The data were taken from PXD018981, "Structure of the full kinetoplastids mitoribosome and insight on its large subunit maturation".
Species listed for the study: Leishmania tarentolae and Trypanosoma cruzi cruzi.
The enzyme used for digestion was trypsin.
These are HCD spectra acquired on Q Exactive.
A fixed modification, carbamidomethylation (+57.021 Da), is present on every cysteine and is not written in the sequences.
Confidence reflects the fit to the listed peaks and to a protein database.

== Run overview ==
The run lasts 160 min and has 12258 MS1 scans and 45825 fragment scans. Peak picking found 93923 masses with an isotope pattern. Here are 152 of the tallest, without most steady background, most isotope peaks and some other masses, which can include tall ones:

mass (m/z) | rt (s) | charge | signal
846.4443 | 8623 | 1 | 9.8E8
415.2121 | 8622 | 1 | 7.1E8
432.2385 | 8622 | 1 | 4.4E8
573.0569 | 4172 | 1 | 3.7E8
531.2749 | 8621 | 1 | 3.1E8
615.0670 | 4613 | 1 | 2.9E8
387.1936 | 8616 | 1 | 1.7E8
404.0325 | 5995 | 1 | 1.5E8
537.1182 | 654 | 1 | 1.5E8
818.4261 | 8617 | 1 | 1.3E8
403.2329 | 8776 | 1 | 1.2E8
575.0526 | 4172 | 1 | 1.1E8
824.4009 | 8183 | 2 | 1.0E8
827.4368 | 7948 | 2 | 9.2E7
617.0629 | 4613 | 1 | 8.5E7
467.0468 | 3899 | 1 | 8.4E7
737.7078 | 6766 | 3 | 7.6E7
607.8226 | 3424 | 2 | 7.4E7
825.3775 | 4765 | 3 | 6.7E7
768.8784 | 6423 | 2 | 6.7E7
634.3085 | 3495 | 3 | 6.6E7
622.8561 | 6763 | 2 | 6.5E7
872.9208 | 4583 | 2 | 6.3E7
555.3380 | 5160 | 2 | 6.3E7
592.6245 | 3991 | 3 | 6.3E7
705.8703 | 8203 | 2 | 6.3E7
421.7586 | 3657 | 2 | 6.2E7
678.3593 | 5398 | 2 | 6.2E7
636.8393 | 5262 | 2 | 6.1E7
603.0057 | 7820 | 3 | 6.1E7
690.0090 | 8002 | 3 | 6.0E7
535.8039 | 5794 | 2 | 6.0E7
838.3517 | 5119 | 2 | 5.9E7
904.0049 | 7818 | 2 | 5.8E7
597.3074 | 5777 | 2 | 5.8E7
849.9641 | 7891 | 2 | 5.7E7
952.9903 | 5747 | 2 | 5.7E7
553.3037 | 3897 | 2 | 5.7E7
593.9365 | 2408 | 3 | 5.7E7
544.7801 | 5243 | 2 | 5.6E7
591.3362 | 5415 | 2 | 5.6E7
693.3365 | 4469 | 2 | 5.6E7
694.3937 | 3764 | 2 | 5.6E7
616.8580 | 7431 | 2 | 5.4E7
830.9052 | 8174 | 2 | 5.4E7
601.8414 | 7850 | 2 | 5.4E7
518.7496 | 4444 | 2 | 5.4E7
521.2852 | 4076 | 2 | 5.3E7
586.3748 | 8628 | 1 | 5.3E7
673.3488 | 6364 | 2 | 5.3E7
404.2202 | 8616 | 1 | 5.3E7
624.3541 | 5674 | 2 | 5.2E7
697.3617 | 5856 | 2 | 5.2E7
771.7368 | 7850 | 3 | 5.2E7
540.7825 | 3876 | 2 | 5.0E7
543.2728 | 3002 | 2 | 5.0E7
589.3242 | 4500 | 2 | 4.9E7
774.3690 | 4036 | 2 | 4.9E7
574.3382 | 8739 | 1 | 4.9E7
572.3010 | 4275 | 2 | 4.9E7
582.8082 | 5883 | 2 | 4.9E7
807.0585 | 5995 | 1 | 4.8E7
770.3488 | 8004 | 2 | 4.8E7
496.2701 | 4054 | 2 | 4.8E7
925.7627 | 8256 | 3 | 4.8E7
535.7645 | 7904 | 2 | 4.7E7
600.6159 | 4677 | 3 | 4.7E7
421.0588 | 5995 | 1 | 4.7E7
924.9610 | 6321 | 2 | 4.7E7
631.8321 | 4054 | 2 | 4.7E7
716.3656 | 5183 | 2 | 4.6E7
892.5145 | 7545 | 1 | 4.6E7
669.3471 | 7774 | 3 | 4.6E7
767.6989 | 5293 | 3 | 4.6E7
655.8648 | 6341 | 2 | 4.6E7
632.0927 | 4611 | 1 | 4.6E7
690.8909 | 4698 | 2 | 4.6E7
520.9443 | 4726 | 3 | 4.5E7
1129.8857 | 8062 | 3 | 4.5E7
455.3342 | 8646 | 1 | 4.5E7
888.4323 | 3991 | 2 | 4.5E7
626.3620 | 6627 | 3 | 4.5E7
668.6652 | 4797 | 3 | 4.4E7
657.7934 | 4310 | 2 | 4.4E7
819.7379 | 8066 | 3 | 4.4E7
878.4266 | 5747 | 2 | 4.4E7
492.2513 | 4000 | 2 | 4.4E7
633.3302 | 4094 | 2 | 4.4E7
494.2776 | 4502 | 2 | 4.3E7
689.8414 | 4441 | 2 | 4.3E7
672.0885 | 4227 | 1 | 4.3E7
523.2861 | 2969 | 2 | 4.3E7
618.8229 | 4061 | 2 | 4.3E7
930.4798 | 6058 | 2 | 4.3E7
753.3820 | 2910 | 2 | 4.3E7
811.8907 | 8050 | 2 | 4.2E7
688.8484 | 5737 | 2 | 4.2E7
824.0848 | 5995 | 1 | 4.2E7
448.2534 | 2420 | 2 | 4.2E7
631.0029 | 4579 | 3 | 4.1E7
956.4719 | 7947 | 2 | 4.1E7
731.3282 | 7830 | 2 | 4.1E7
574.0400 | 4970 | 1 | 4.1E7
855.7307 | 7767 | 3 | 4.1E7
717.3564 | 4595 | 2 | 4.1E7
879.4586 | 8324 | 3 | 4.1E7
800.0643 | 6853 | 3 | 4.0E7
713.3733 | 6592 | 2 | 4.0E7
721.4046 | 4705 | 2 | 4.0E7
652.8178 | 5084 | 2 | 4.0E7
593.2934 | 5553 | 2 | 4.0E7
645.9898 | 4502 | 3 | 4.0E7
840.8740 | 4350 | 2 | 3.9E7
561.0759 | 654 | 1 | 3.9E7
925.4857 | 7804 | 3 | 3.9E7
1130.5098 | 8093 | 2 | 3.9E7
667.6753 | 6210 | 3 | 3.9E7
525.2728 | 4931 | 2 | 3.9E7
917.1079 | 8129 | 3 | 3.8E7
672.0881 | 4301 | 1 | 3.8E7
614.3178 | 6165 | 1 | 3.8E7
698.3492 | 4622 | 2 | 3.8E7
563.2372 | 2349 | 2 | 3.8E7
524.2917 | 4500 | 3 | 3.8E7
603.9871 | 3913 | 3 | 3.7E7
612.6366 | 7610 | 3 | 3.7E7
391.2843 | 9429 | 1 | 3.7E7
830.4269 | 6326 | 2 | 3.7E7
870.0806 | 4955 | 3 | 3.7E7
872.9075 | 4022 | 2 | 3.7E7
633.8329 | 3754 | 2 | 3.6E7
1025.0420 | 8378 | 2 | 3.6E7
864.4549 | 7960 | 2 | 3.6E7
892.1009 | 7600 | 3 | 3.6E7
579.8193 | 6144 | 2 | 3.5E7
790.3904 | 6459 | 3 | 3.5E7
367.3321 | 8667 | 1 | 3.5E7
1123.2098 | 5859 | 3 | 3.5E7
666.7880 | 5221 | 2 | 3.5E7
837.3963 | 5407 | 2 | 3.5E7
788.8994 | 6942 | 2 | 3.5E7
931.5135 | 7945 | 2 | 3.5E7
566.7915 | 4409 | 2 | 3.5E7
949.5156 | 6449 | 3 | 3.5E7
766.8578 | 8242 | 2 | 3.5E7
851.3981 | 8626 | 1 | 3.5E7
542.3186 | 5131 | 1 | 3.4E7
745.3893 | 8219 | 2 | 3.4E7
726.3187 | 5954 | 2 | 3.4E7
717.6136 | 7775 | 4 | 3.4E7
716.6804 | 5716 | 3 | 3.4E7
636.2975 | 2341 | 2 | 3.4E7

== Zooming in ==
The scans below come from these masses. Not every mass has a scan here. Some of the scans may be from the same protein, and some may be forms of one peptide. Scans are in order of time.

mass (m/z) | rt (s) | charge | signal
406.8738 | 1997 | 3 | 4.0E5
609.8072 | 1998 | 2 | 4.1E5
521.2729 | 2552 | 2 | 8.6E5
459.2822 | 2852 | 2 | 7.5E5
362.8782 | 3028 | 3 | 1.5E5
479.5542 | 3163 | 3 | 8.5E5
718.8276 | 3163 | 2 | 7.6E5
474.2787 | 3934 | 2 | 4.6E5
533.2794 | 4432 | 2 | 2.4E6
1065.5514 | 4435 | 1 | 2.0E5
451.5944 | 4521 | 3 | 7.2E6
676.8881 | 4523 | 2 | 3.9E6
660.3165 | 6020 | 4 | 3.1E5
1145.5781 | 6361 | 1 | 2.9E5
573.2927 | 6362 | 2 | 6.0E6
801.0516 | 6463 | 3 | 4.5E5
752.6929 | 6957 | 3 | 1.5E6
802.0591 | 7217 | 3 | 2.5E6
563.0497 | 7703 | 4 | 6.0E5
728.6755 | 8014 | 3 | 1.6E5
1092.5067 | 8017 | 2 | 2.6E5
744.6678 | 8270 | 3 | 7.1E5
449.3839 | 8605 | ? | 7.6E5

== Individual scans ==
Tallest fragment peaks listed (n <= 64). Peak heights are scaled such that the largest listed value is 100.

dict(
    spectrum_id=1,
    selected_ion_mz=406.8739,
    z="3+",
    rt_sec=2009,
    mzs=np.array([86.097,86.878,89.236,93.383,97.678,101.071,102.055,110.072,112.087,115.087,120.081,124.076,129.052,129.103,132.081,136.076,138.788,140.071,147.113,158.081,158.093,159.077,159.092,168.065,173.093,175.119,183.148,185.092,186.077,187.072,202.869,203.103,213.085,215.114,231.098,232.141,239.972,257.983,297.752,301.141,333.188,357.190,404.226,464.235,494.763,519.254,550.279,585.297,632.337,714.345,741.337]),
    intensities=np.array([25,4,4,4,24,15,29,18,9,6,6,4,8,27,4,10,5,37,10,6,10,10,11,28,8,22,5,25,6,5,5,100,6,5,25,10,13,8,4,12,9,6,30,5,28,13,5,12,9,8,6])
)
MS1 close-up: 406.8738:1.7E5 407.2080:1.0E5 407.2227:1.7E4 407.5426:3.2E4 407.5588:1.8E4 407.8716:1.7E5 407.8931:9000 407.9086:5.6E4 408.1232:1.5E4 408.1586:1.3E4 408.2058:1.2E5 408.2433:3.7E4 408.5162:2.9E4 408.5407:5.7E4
Matches:
1. TEAERLDATGR, secure
Annotation: y1 at 175.119; y2 at 232.141; y3 at 333.188; y4 at 404.226; y5 at 519.254; y6 at 632.337; y9 2+ at 494.763; b2 at 231.098; y1-NH3 at 158.093; y2-NH3 at 215.114; y10-H2O 2+ at 550.279; b2-H2O at 213.085; a2 at 203.103; TG internal at 159.077; AT internal at 173.093; DA internal at 187.072; AER internal at 357.190; imm(L/I) at 86.097; imm(E) at 102.055; imm(R-NH3) at 112.087

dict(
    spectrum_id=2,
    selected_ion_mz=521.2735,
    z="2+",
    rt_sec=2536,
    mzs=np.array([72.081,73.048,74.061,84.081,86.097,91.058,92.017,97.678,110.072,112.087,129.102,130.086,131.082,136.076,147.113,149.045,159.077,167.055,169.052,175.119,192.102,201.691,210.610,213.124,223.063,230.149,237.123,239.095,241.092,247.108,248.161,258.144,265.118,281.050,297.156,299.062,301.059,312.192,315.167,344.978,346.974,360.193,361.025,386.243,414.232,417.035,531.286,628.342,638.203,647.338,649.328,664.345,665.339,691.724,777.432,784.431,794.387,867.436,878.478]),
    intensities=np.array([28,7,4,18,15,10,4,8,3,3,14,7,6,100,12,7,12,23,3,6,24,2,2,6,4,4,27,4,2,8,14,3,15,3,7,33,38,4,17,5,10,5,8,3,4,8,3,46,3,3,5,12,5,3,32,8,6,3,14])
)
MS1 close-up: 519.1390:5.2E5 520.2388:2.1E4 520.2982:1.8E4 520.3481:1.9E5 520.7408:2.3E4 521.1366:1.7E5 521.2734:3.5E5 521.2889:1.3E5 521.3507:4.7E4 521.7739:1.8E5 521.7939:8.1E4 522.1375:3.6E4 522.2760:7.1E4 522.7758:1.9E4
Matches:
1. YTLMRETK, secure
Annotation: y1 at 147.113; y2 at 248.161; y5 at 664.345; y6 at 777.432; y7 at 878.478; b2 at 265.118; b5 at 665.339; b6 at 794.387; y1-H2O at 129.102; y1-NH3 at 130.086; y2-H2O at 230.149; b2-H2O at 247.108; b3-H2O at 360.193; b5-H2O at 647.338; a2 at 237.123; imm(T) at 74.061; imm(K-NH3) at 84.081; imm(L/I) at 86.097; imm(R-NH3) at 112.087; imm(Y) at 136.076

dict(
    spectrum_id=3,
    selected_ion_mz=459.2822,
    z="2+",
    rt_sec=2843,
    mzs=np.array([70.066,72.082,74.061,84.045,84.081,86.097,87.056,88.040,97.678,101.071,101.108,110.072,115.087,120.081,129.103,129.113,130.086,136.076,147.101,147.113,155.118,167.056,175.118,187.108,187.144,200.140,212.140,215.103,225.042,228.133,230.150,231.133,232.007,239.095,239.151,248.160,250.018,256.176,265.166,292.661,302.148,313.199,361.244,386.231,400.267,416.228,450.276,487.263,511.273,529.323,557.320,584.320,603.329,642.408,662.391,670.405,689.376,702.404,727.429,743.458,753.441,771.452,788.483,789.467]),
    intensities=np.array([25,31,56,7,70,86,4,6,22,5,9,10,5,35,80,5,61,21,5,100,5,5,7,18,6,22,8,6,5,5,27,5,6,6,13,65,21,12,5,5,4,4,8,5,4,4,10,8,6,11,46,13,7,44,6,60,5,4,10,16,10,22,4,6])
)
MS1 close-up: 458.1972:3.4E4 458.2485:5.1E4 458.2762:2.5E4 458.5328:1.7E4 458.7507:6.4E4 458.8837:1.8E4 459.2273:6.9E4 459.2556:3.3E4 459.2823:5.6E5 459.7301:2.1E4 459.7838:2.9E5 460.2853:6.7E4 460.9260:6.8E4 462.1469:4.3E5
Matches:
1. VRGPFLTK, secure
Annotation: y1 at 147.113; y2 at 248.160; y3 at 361.244; y6 at 662.391; b2 at 256.176; b3 at 313.199; b5 at 557.320; b6 at 670.405; b7 at 771.452; b7 2+ at 386.231; y1-H2O at 129.103; y1-NH3 at 130.086; y2-H2O at 230.150; y2-NH3 at 231.133; b2-NH3 at 239.151; b7-H2O at 753.441; a5 at 529.323; a6 at 642.408; a7 at 743.458; precursor-H2O 2+ at 450.276; GPF internal at 302.148; imm(P) at 70.066; imm(V) at 72.082; imm(T) at 74.061; imm(K-NH3) at 84.081; imm(L/I) at 86.097; imm(K) at 101.108; imm(F) at 120.081; imm(R) at 129.113

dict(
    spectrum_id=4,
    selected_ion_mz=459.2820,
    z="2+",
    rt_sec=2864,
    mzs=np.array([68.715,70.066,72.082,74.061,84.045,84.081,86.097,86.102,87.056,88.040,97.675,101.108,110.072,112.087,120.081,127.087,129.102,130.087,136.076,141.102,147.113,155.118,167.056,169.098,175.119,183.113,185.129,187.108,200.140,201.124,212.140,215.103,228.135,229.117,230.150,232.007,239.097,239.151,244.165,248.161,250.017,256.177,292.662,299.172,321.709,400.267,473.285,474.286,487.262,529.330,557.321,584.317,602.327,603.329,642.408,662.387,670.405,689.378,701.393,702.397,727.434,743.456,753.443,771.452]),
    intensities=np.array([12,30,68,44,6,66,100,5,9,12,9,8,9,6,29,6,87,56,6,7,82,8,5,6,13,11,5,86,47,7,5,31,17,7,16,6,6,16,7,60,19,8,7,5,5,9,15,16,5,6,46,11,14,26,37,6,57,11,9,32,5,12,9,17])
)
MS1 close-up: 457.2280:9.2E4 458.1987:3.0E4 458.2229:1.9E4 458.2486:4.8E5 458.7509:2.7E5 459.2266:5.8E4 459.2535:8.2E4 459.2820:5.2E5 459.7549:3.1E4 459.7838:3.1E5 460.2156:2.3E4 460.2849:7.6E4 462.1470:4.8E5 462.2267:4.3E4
Same precursor as scan 3 and at about the same time. Shared peaks include that scan's b2, b5, b6, b7, y1, y2 and y6.
Matches:
1. VRGPFLTK, probable
Annotation: y1 at 147.113; y2 at 248.161; y6 at 662.387; b2 at 256.177; b5 at 557.321; b6 at 670.405; b7 at 771.452; y1-H2O at 129.102; y1-NH3 at 130.087; y2-H2O at 230.150; b2-NH3 at 239.151; b7-H2O at 753.443; a6 at 642.408; a7 at 743.456; imm(P) at 70.066; imm(V) at 72.082; imm(T) at 74.061; imm(K-NH3) at 84.081; imm(L/I) at 86.097; imm(K) at 101.108; imm(R-NH3) at 112.087; imm(F) at 120.081

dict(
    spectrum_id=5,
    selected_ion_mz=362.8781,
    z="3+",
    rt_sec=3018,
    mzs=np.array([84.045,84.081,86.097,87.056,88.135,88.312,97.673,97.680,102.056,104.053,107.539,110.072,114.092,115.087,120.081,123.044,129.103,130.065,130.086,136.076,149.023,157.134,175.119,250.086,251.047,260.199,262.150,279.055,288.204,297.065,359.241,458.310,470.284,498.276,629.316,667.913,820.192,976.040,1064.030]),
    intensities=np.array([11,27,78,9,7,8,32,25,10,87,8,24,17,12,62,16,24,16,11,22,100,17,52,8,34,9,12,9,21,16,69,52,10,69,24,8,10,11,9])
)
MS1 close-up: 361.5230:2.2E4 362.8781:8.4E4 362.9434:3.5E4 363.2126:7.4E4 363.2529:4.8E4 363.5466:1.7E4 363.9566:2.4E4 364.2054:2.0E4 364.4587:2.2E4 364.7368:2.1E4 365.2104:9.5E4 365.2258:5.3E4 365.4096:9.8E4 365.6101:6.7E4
Matches:
1. IRNNMVALR, secure
Annotation: y1 at 175.119; y2 at 288.204; y3 at 359.241; y4 at 458.310; b4 at 498.276; b5 at 629.316; a4 at 470.284; imm(L/I) at 86.097; imm(N) at 87.056; imm(M) at 104.053

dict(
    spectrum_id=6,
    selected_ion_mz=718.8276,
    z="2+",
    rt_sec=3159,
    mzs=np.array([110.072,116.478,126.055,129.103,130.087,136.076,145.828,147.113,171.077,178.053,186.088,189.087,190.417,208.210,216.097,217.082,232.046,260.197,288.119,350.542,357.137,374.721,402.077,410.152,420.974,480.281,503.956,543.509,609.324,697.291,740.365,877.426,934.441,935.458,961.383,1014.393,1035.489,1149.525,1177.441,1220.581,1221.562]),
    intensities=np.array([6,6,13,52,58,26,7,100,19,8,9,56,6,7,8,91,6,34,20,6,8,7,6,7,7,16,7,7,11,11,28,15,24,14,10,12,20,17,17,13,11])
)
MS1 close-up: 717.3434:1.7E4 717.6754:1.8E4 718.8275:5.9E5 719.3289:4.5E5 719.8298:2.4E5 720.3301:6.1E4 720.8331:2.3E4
Matches:
1. SEANTGHMEGYIK, secure
Annotation: y1 at 147.113; y2 at 260.197; y4 at 480.281; y5 at 609.324; y6 at 740.365; y7 at 877.426; y8 at 934.441; y9 at 1035.489; y11 at 1220.581; b2 at 217.082; b3 at 288.119; b7 at 697.291; b10 at 1014.393; y1-H2O at 129.103; y1-NH3 at 130.087; a2 at 189.087; AN internal at 186.088; NT internal at 216.097; imm(H) at 110.072; imm(Y) at 136.076

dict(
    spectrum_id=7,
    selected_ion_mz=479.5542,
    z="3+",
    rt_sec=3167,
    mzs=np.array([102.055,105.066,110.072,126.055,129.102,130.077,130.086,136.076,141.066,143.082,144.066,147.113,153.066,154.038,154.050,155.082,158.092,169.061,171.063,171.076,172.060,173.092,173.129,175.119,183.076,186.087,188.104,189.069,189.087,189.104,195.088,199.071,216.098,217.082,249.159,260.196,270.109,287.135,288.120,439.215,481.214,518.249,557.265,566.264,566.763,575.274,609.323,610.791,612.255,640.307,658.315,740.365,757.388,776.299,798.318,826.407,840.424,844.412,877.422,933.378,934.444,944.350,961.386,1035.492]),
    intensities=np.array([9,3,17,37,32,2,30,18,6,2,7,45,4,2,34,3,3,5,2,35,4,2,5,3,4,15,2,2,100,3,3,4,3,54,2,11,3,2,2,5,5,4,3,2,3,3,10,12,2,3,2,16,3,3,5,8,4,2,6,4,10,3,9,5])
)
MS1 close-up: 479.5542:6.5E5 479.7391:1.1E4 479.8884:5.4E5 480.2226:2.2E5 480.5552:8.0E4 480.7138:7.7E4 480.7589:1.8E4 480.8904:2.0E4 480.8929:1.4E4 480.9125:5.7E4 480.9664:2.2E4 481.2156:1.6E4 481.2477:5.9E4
Same neutral mass as scan 6, in a different charge state and at about the same time. The peaks in common include scan 6's b3, y1, y2, y5, y6, y7, y8 and y9.
Matches:
1. SEANTGHMEGYIK, secure
Annotation: y1 at 147.113; y2 at 260.196; y5 at 609.323; y6 at 740.365; y7 at 877.422; y7 2+ at 439.215; y8 at 934.444; y9 at 1035.492; y9 2+ at 518.249; y10 2+ at 575.274; y11 2+ at 610.791; b2 at 217.082; b3 at 288.120; y1-H2O at 129.102; y1-NH3 at 130.086; y10-H2O 2+ at 566.264; y10-NH3 2+ at 566.763; b2-H2O at 199.071; b3-H2O at 270.109; a2 at 189.087; AN-CO internal at 158.092; AN internal at 186.087; NT-CO internal at 188.104; GH internal at 195.088; NT internal at 216.098; ANT internal at 287.135; imm(E) at 102.055; imm(H) at 110.072; imm(Y) at 136.076

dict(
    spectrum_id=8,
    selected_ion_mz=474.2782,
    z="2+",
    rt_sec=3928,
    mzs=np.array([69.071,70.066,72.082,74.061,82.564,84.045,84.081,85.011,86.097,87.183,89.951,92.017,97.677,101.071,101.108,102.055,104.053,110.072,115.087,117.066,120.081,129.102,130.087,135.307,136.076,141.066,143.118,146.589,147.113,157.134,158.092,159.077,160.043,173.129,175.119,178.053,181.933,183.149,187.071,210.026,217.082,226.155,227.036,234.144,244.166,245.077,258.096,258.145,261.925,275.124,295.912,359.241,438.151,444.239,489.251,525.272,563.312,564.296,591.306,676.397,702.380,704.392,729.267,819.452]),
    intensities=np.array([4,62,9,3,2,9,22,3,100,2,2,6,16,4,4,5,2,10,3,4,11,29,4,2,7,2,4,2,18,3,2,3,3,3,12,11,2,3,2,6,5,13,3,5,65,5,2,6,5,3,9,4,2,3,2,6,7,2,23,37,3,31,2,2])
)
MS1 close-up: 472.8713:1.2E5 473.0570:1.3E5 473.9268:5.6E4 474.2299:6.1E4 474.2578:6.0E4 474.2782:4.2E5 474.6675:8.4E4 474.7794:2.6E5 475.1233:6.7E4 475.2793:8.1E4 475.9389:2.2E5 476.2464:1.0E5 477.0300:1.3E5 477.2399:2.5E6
Matches:
1. RMVGFIPK, probable
Annotation: y1 at 147.113; y2 at 244.166; b4 at 444.239; b5 at 591.306; b6 at 704.392; y1-H2O at 129.102; y1-NH3 at 130.087; y2-H2O at 226.155; a5 at 563.312; a6 at 676.397; imm(P) at 70.066; imm(V) at 72.082; imm(K-NH3) at 84.081; imm(L/I) at 86.097; imm(K) at 101.108; imm(M) at 104.053; imm(F) at 120.081

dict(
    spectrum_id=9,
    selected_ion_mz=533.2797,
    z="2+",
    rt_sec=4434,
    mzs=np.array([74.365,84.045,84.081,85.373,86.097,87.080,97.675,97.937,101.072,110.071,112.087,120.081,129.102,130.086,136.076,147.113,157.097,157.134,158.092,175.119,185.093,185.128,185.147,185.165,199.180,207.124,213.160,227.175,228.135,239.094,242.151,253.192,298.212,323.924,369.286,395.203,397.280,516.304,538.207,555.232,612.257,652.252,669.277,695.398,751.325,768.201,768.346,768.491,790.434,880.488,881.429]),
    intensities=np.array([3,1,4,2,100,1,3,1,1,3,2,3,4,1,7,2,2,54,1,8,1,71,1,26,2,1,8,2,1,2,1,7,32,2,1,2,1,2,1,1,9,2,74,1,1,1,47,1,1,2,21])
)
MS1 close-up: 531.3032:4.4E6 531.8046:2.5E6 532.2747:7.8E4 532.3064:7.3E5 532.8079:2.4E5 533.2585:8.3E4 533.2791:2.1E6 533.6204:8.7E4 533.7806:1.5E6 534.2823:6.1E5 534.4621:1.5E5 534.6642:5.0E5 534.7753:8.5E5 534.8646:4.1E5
Matches:
1. ALLVGGCGYR, secure
Annotation: y1 at 175.119; y3 at 395.203; y4 at 555.232; y5 at 612.257; y6 at 669.277; y7 at 768.346; y8 at 881.429; b2 at 185.128; b3 at 298.212; b4 at 397.280; y1-NH3 at 158.092; y4-NH3 at 538.207; y6-NH3 at 652.252; y7-NH3 at 751.325; a2 at 157.134; a4 at 369.286; VG-CO internal at 129.102; VG internal at 157.097; LV-CO internal at 185.165; LL-CO internal at 199.180; LV internal at 213.160; LL internal at 227.175; imm(L/I) at 86.097; imm(R-NH3) at 112.087; imm(Y) at 136.076

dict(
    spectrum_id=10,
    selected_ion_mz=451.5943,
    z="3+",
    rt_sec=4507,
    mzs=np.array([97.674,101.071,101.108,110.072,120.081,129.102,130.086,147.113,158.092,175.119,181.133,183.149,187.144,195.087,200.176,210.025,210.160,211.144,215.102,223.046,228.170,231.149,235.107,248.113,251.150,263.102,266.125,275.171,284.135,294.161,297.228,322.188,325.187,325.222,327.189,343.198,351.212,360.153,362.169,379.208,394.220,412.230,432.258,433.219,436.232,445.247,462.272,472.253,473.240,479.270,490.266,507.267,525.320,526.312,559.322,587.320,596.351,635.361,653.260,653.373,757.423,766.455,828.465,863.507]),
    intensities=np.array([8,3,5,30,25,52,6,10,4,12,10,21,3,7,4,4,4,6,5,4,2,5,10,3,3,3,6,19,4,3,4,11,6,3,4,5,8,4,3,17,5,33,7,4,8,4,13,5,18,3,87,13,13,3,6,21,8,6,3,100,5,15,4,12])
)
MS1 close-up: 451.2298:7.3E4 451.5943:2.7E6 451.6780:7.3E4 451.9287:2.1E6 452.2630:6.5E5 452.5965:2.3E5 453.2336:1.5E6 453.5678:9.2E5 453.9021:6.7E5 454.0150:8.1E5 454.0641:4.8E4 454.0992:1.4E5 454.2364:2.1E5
Matches:
1. KVDFPIGALHGAK, secure
Annotation: y1 at 147.113; y3 at 275.171; y4 at 412.230; y5 at 525.320; y6 at 596.351; y7 at 653.373; y7 2+ at 327.189; y8 at 766.455; y9 at 863.507; y9 2+ at 432.258; b2 at 228.170; b3 at 343.198; b4 at 490.266; b5 at 587.320; b5 2+ at 294.161; b7 at 757.423; b8 at 828.465; y1-H2O at 129.102; y1-NH3 at 130.086; y4-H2O at 394.220; b2-H2O at 210.160; b2-NH3 at 211.144; b3-H2O at 325.187; b4-H2O at 472.253; b4-NH3 at 473.240; b9-H2O 2+ at 462.272; a1 at 101.108; a2 at 200.176; a5 at 559.322; HG internal at 195.087; VD internal at 215.102; DF-CO internal at 235.107; LH internal at 251.150; DF internal at 263.102; HGA internal at 266.125; ALH internal at 322.188; DFP internal at 360.153; VDF internal at 362.169; GALH internal at 379.208; imm(H) at 110.072; imm(F) at 120.081

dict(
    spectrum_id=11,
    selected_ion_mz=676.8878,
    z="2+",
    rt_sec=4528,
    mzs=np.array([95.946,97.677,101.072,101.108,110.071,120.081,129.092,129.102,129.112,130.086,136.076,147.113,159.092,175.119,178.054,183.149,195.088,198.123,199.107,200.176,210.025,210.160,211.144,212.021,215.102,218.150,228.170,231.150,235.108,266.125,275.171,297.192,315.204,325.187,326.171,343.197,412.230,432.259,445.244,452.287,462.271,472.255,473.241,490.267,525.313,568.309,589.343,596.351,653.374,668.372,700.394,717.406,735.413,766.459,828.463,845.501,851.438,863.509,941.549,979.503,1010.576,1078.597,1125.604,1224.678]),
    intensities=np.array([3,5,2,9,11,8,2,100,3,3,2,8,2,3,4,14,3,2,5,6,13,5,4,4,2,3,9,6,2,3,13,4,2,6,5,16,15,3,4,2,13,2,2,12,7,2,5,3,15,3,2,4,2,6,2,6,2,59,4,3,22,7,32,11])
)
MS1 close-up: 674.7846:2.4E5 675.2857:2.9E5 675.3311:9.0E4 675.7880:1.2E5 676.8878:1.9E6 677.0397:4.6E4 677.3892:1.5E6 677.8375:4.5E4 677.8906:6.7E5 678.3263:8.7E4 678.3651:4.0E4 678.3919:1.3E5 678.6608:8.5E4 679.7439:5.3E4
The same neutral mass as scan 10, in a different charge state and at about the same time. Recurring here: scan 10's y3, y4, y5, y6, y7, y8, y9 and y9 2+.
Matches:
1. KVDFPIGALHGAK, secure
Annotation: y1 at 147.113; y2 at 218.150; y3 at 275.171; y4 at 412.230; y5 at 525.313; y6 at 596.351; y7 at 653.374; y8 at 766.459; y9 at 863.509; y9 2+ at 432.259; y10 at 1010.576; y11 at 1125.604; y12 at 1224.678; b2 at 228.170; b3 at 343.197; b4 at 490.267; b6 at 700.394; b8 at 828.463; b9 at 941.549; b10 at 1078.597; b11 2+ at 568.309; y1-H2O at 129.102; y1-NH3 at 130.086; b2-H2O at 210.160; b2-NH3 at 211.144; b3-H2O at 325.187; b3-NH3 at 326.171; b4-H2O at 472.255; b4-NH3 at 473.241; b9-H2O 2+ at 462.271; a1 at 101.108; a2 at 200.176; a3 at 315.204; precursor-NH3 2+ at 668.372; HG internal at 195.088; VD internal at 215.102; HGA internal at 266.125; PIGAL internal at 452.287; PIGALH internal at 589.343; imm(H) at 110.071; imm(F) at 120.081

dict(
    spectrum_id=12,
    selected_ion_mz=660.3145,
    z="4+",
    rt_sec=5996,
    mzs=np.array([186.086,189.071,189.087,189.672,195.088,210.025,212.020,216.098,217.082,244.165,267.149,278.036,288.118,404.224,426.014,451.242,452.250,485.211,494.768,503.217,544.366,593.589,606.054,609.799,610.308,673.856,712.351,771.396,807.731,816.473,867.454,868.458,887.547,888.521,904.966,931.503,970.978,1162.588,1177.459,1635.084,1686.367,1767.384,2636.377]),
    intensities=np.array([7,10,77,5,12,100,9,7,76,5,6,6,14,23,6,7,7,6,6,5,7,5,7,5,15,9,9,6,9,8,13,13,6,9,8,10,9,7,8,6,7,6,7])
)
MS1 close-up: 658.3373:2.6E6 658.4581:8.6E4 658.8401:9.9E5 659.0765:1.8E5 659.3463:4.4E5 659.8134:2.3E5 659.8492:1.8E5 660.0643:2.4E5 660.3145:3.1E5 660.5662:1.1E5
Matches:
1. SEANTGHMEGYIKTEAERLDATGR selected as M+2, probable
Annotation: y4 at 404.224; y9 2+ at 494.768; y11 2+ at 609.799; y12 2+ at 673.856; y16 2+ at 904.966; b2 at 217.082; b3 at 288.118; b5 at 503.217; b11 at 1177.459; y7-NH3 at 771.396; a2 at 189.087; AN internal at 186.086; GH internal at 195.088; NT internal at 216.098

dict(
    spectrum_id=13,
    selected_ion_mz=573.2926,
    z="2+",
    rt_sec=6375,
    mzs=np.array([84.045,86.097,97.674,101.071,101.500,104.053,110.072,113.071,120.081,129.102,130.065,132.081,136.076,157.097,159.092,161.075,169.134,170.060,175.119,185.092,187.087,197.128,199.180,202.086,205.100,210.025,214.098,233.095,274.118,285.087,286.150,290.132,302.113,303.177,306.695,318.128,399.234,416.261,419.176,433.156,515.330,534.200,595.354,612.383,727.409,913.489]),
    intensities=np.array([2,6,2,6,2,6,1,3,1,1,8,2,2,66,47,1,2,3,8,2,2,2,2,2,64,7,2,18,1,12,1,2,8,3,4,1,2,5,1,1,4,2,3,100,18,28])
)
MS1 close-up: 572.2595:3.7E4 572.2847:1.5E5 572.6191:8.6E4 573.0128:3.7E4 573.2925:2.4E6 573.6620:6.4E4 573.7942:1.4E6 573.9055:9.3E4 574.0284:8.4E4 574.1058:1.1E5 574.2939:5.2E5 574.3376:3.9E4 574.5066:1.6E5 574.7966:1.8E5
Matches:
1. TMWDPVLQR, secure
Annotation: y1 at 175.119; y2 at 303.177; y3 at 416.261; y4 at 515.330; y5 at 612.383; y5 2+ at 306.695; y6 at 727.409; y7 at 913.489; b2 at 233.095; b3 at 419.176; b4 at 534.200; y2-NH3 at 286.150; y3-NH3 at 399.234; y5-NH3 at 595.354; a2 at 205.100; PV-CO internal at 169.134; PV internal at 197.128; WD-CO internal at 274.118; MW-CO internal at 290.132; WD internal at 302.113; MW internal at 318.128; MWD internal at 433.156; imm(Q-NH3) at 84.045; imm(L/I) at 86.097; imm(Q) at 101.071; imm(M) at 104.053; imm(W) at 159.092

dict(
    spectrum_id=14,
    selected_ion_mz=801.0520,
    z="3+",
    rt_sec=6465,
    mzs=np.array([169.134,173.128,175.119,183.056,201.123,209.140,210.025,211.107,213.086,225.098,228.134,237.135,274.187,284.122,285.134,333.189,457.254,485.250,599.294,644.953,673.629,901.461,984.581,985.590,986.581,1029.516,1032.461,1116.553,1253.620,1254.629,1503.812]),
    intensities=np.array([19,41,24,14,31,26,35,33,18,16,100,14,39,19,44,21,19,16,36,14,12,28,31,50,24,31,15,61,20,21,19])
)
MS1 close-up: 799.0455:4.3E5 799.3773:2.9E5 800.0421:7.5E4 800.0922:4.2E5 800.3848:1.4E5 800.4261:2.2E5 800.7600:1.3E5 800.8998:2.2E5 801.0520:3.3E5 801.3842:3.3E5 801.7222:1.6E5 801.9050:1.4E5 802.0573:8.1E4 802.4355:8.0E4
Matches: no confident match

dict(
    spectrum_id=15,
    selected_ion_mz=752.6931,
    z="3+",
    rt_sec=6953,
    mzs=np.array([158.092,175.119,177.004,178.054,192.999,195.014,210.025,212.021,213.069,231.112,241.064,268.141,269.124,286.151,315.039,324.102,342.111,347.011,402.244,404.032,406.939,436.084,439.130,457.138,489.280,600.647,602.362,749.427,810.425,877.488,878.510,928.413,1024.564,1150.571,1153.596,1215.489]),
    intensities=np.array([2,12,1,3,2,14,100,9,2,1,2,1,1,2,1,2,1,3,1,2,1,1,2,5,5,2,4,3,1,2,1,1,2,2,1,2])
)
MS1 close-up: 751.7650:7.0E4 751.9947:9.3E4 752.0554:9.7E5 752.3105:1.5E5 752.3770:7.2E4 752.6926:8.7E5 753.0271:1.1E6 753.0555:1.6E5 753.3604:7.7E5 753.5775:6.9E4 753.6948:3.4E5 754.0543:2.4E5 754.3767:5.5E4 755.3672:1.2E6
Matches: unassigned

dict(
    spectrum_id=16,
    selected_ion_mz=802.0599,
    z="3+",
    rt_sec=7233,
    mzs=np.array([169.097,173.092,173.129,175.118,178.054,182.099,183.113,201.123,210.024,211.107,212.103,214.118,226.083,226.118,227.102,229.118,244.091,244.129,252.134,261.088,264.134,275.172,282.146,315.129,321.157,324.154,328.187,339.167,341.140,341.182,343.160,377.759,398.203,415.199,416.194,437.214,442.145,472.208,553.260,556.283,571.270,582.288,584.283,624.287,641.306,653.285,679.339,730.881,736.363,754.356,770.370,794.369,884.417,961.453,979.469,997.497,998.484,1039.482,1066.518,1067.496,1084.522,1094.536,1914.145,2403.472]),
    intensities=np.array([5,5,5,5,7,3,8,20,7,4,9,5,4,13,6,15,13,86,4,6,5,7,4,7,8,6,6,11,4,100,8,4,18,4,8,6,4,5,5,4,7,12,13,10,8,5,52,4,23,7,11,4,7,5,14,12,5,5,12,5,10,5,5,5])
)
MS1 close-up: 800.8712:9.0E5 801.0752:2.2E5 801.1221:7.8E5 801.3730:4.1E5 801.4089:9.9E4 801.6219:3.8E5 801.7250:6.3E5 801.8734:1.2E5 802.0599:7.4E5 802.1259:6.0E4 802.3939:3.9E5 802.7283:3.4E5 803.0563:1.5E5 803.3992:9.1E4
Matches: none found

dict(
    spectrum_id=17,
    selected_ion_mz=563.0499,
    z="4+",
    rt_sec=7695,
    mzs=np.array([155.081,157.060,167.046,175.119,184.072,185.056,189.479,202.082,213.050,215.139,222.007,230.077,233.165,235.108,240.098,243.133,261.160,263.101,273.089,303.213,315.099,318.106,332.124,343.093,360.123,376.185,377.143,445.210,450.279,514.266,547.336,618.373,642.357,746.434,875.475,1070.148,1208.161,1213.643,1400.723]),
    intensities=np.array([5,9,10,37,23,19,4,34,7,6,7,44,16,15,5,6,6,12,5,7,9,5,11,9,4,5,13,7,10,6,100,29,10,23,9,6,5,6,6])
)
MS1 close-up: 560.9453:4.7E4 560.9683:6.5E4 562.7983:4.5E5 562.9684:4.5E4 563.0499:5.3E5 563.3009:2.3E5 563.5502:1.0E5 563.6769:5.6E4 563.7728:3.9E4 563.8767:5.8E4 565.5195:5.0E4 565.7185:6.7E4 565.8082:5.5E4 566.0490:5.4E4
Matches: no confident match

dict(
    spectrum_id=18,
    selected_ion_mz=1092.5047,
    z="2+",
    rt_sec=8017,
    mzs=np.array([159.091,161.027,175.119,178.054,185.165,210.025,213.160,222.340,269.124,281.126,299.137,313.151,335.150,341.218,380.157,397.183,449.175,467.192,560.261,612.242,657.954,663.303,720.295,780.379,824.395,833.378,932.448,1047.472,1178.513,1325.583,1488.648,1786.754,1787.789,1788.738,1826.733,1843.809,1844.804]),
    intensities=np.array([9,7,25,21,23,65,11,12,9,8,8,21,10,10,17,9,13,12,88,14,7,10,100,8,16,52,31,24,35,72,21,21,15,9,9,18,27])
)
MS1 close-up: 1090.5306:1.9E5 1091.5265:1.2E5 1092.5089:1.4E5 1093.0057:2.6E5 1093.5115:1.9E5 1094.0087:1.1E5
Matches:
1. LVQGPNSYFMDVICPQCR, secure
Annotation: y1 at 175.119; y2 at 335.150; y4 at 560.261; y5 at 720.295; y6 at 833.378; y7 at 932.448; y8 at 1047.472; y9 at 1178.513; y10 at 1325.583; y11 at 1488.648; y15 at 1843.809; b2 at 213.160; b3 at 341.218; a2 at 185.165; GPN internal at 269.124; PNS-H2O internal at 281.126; PNS internal at 299.137; QGPN internal at 397.183; y15 isotope at 1844.804

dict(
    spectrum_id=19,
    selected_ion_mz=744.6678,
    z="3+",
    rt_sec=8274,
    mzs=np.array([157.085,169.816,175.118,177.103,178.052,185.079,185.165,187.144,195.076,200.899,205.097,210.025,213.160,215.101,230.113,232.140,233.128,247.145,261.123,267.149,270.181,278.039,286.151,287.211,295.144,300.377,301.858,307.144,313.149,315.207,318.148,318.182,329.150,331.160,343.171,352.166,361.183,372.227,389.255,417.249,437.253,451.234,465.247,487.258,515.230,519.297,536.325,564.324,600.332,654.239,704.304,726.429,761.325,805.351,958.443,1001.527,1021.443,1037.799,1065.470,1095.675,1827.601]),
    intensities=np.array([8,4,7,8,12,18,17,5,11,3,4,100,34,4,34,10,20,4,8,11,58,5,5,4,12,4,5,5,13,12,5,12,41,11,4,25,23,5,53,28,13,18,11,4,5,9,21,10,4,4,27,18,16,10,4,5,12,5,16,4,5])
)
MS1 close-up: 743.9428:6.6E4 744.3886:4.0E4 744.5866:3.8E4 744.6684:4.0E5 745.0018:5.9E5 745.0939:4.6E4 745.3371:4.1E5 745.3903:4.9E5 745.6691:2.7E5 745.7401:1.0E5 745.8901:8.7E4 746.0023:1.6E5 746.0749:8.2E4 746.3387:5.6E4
Matches: unidentified

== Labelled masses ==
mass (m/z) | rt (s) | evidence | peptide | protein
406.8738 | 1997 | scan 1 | TEAERLDATGR | Uncharacterized protein (A0A640KTJ7)
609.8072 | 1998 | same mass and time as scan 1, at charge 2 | TEAERLDATGR | Uncharacterized protein (A0A640KTJ7)
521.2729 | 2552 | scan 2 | YTLMRETK | Uncharacterized protein (A0A640KTJ7)
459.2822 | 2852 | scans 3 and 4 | VRGPFLTK | Uncharacterized protein (A0A640KTJ7)
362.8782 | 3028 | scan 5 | IRNNMVALR | Uncharacterized protein (A0A640KTJ7)
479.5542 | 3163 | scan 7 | SEANTGHMEGYIK | Uncharacterized protein (A0A640KTJ7)
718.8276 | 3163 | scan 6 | SEANTGHMEGYIK | Uncharacterized protein (A0A640KTJ7)
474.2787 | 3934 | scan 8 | RMVGFIPK | Uncharacterized protein (A0A640KTJ7)
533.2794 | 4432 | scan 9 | ALLVGGCGYR | 40S ribosomal protein S27-1, putative (A0A640KJX9)
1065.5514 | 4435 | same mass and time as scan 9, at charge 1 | ALLVGGCGYR | 40S ribosomal protein S27-1, putative (A0A640KJX9)
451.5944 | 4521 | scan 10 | KVDFPIGALHGAK | Uncharacterized protein (A0A640KTJ7)
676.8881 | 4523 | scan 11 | KVDFPIGALHGAK | Uncharacterized protein (A0A640KTJ7)
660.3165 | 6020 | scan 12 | SEANTGHMEGYIKTEAERLDATGR selected as M+2 | Uncharacterized protein (A0A640KTJ7)
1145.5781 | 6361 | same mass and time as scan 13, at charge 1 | TMWDPVLQR | Uncharacterized protein (A0A640KTJ7)
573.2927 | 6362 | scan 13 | TMWDPVLQR | Uncharacterized protein (A0A640KTJ7)
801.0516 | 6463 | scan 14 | unlabelled | -
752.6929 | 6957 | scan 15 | unlabelled | -
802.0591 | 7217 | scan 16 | unlabelled | -
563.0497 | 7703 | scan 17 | unlabelled | -
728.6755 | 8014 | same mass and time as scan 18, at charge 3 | LVQGPNSYFMDVICPQCR | 40S ribosomal protein S27-1, putative (A0A640KJX9)
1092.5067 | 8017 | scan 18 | LVQGPNSYFMDVICPQCR | 40S ribosomal protein S27-1, putative (A0A640KJX9)
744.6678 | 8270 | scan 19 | unlabelled | -
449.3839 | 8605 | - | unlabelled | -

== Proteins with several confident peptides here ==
- Scans 1, 2, 3, 4, 5, 6, 7, 8, 10, 11, 12 and 13: 9 peptides of Uncharacterized protein (LtaPh_3427800, A0A640KTJ7). These scans cover residues 21-28, 34-66, 71-95 and 101-113 of its 118 residues.
- Scans 9 and 18: 2 peptides of 40S ribosomal protein S27-1, putative (LtaPh_1806300, A0A640KJX9). These scans cover residues 221-238 and 268-277 of its 282 residues.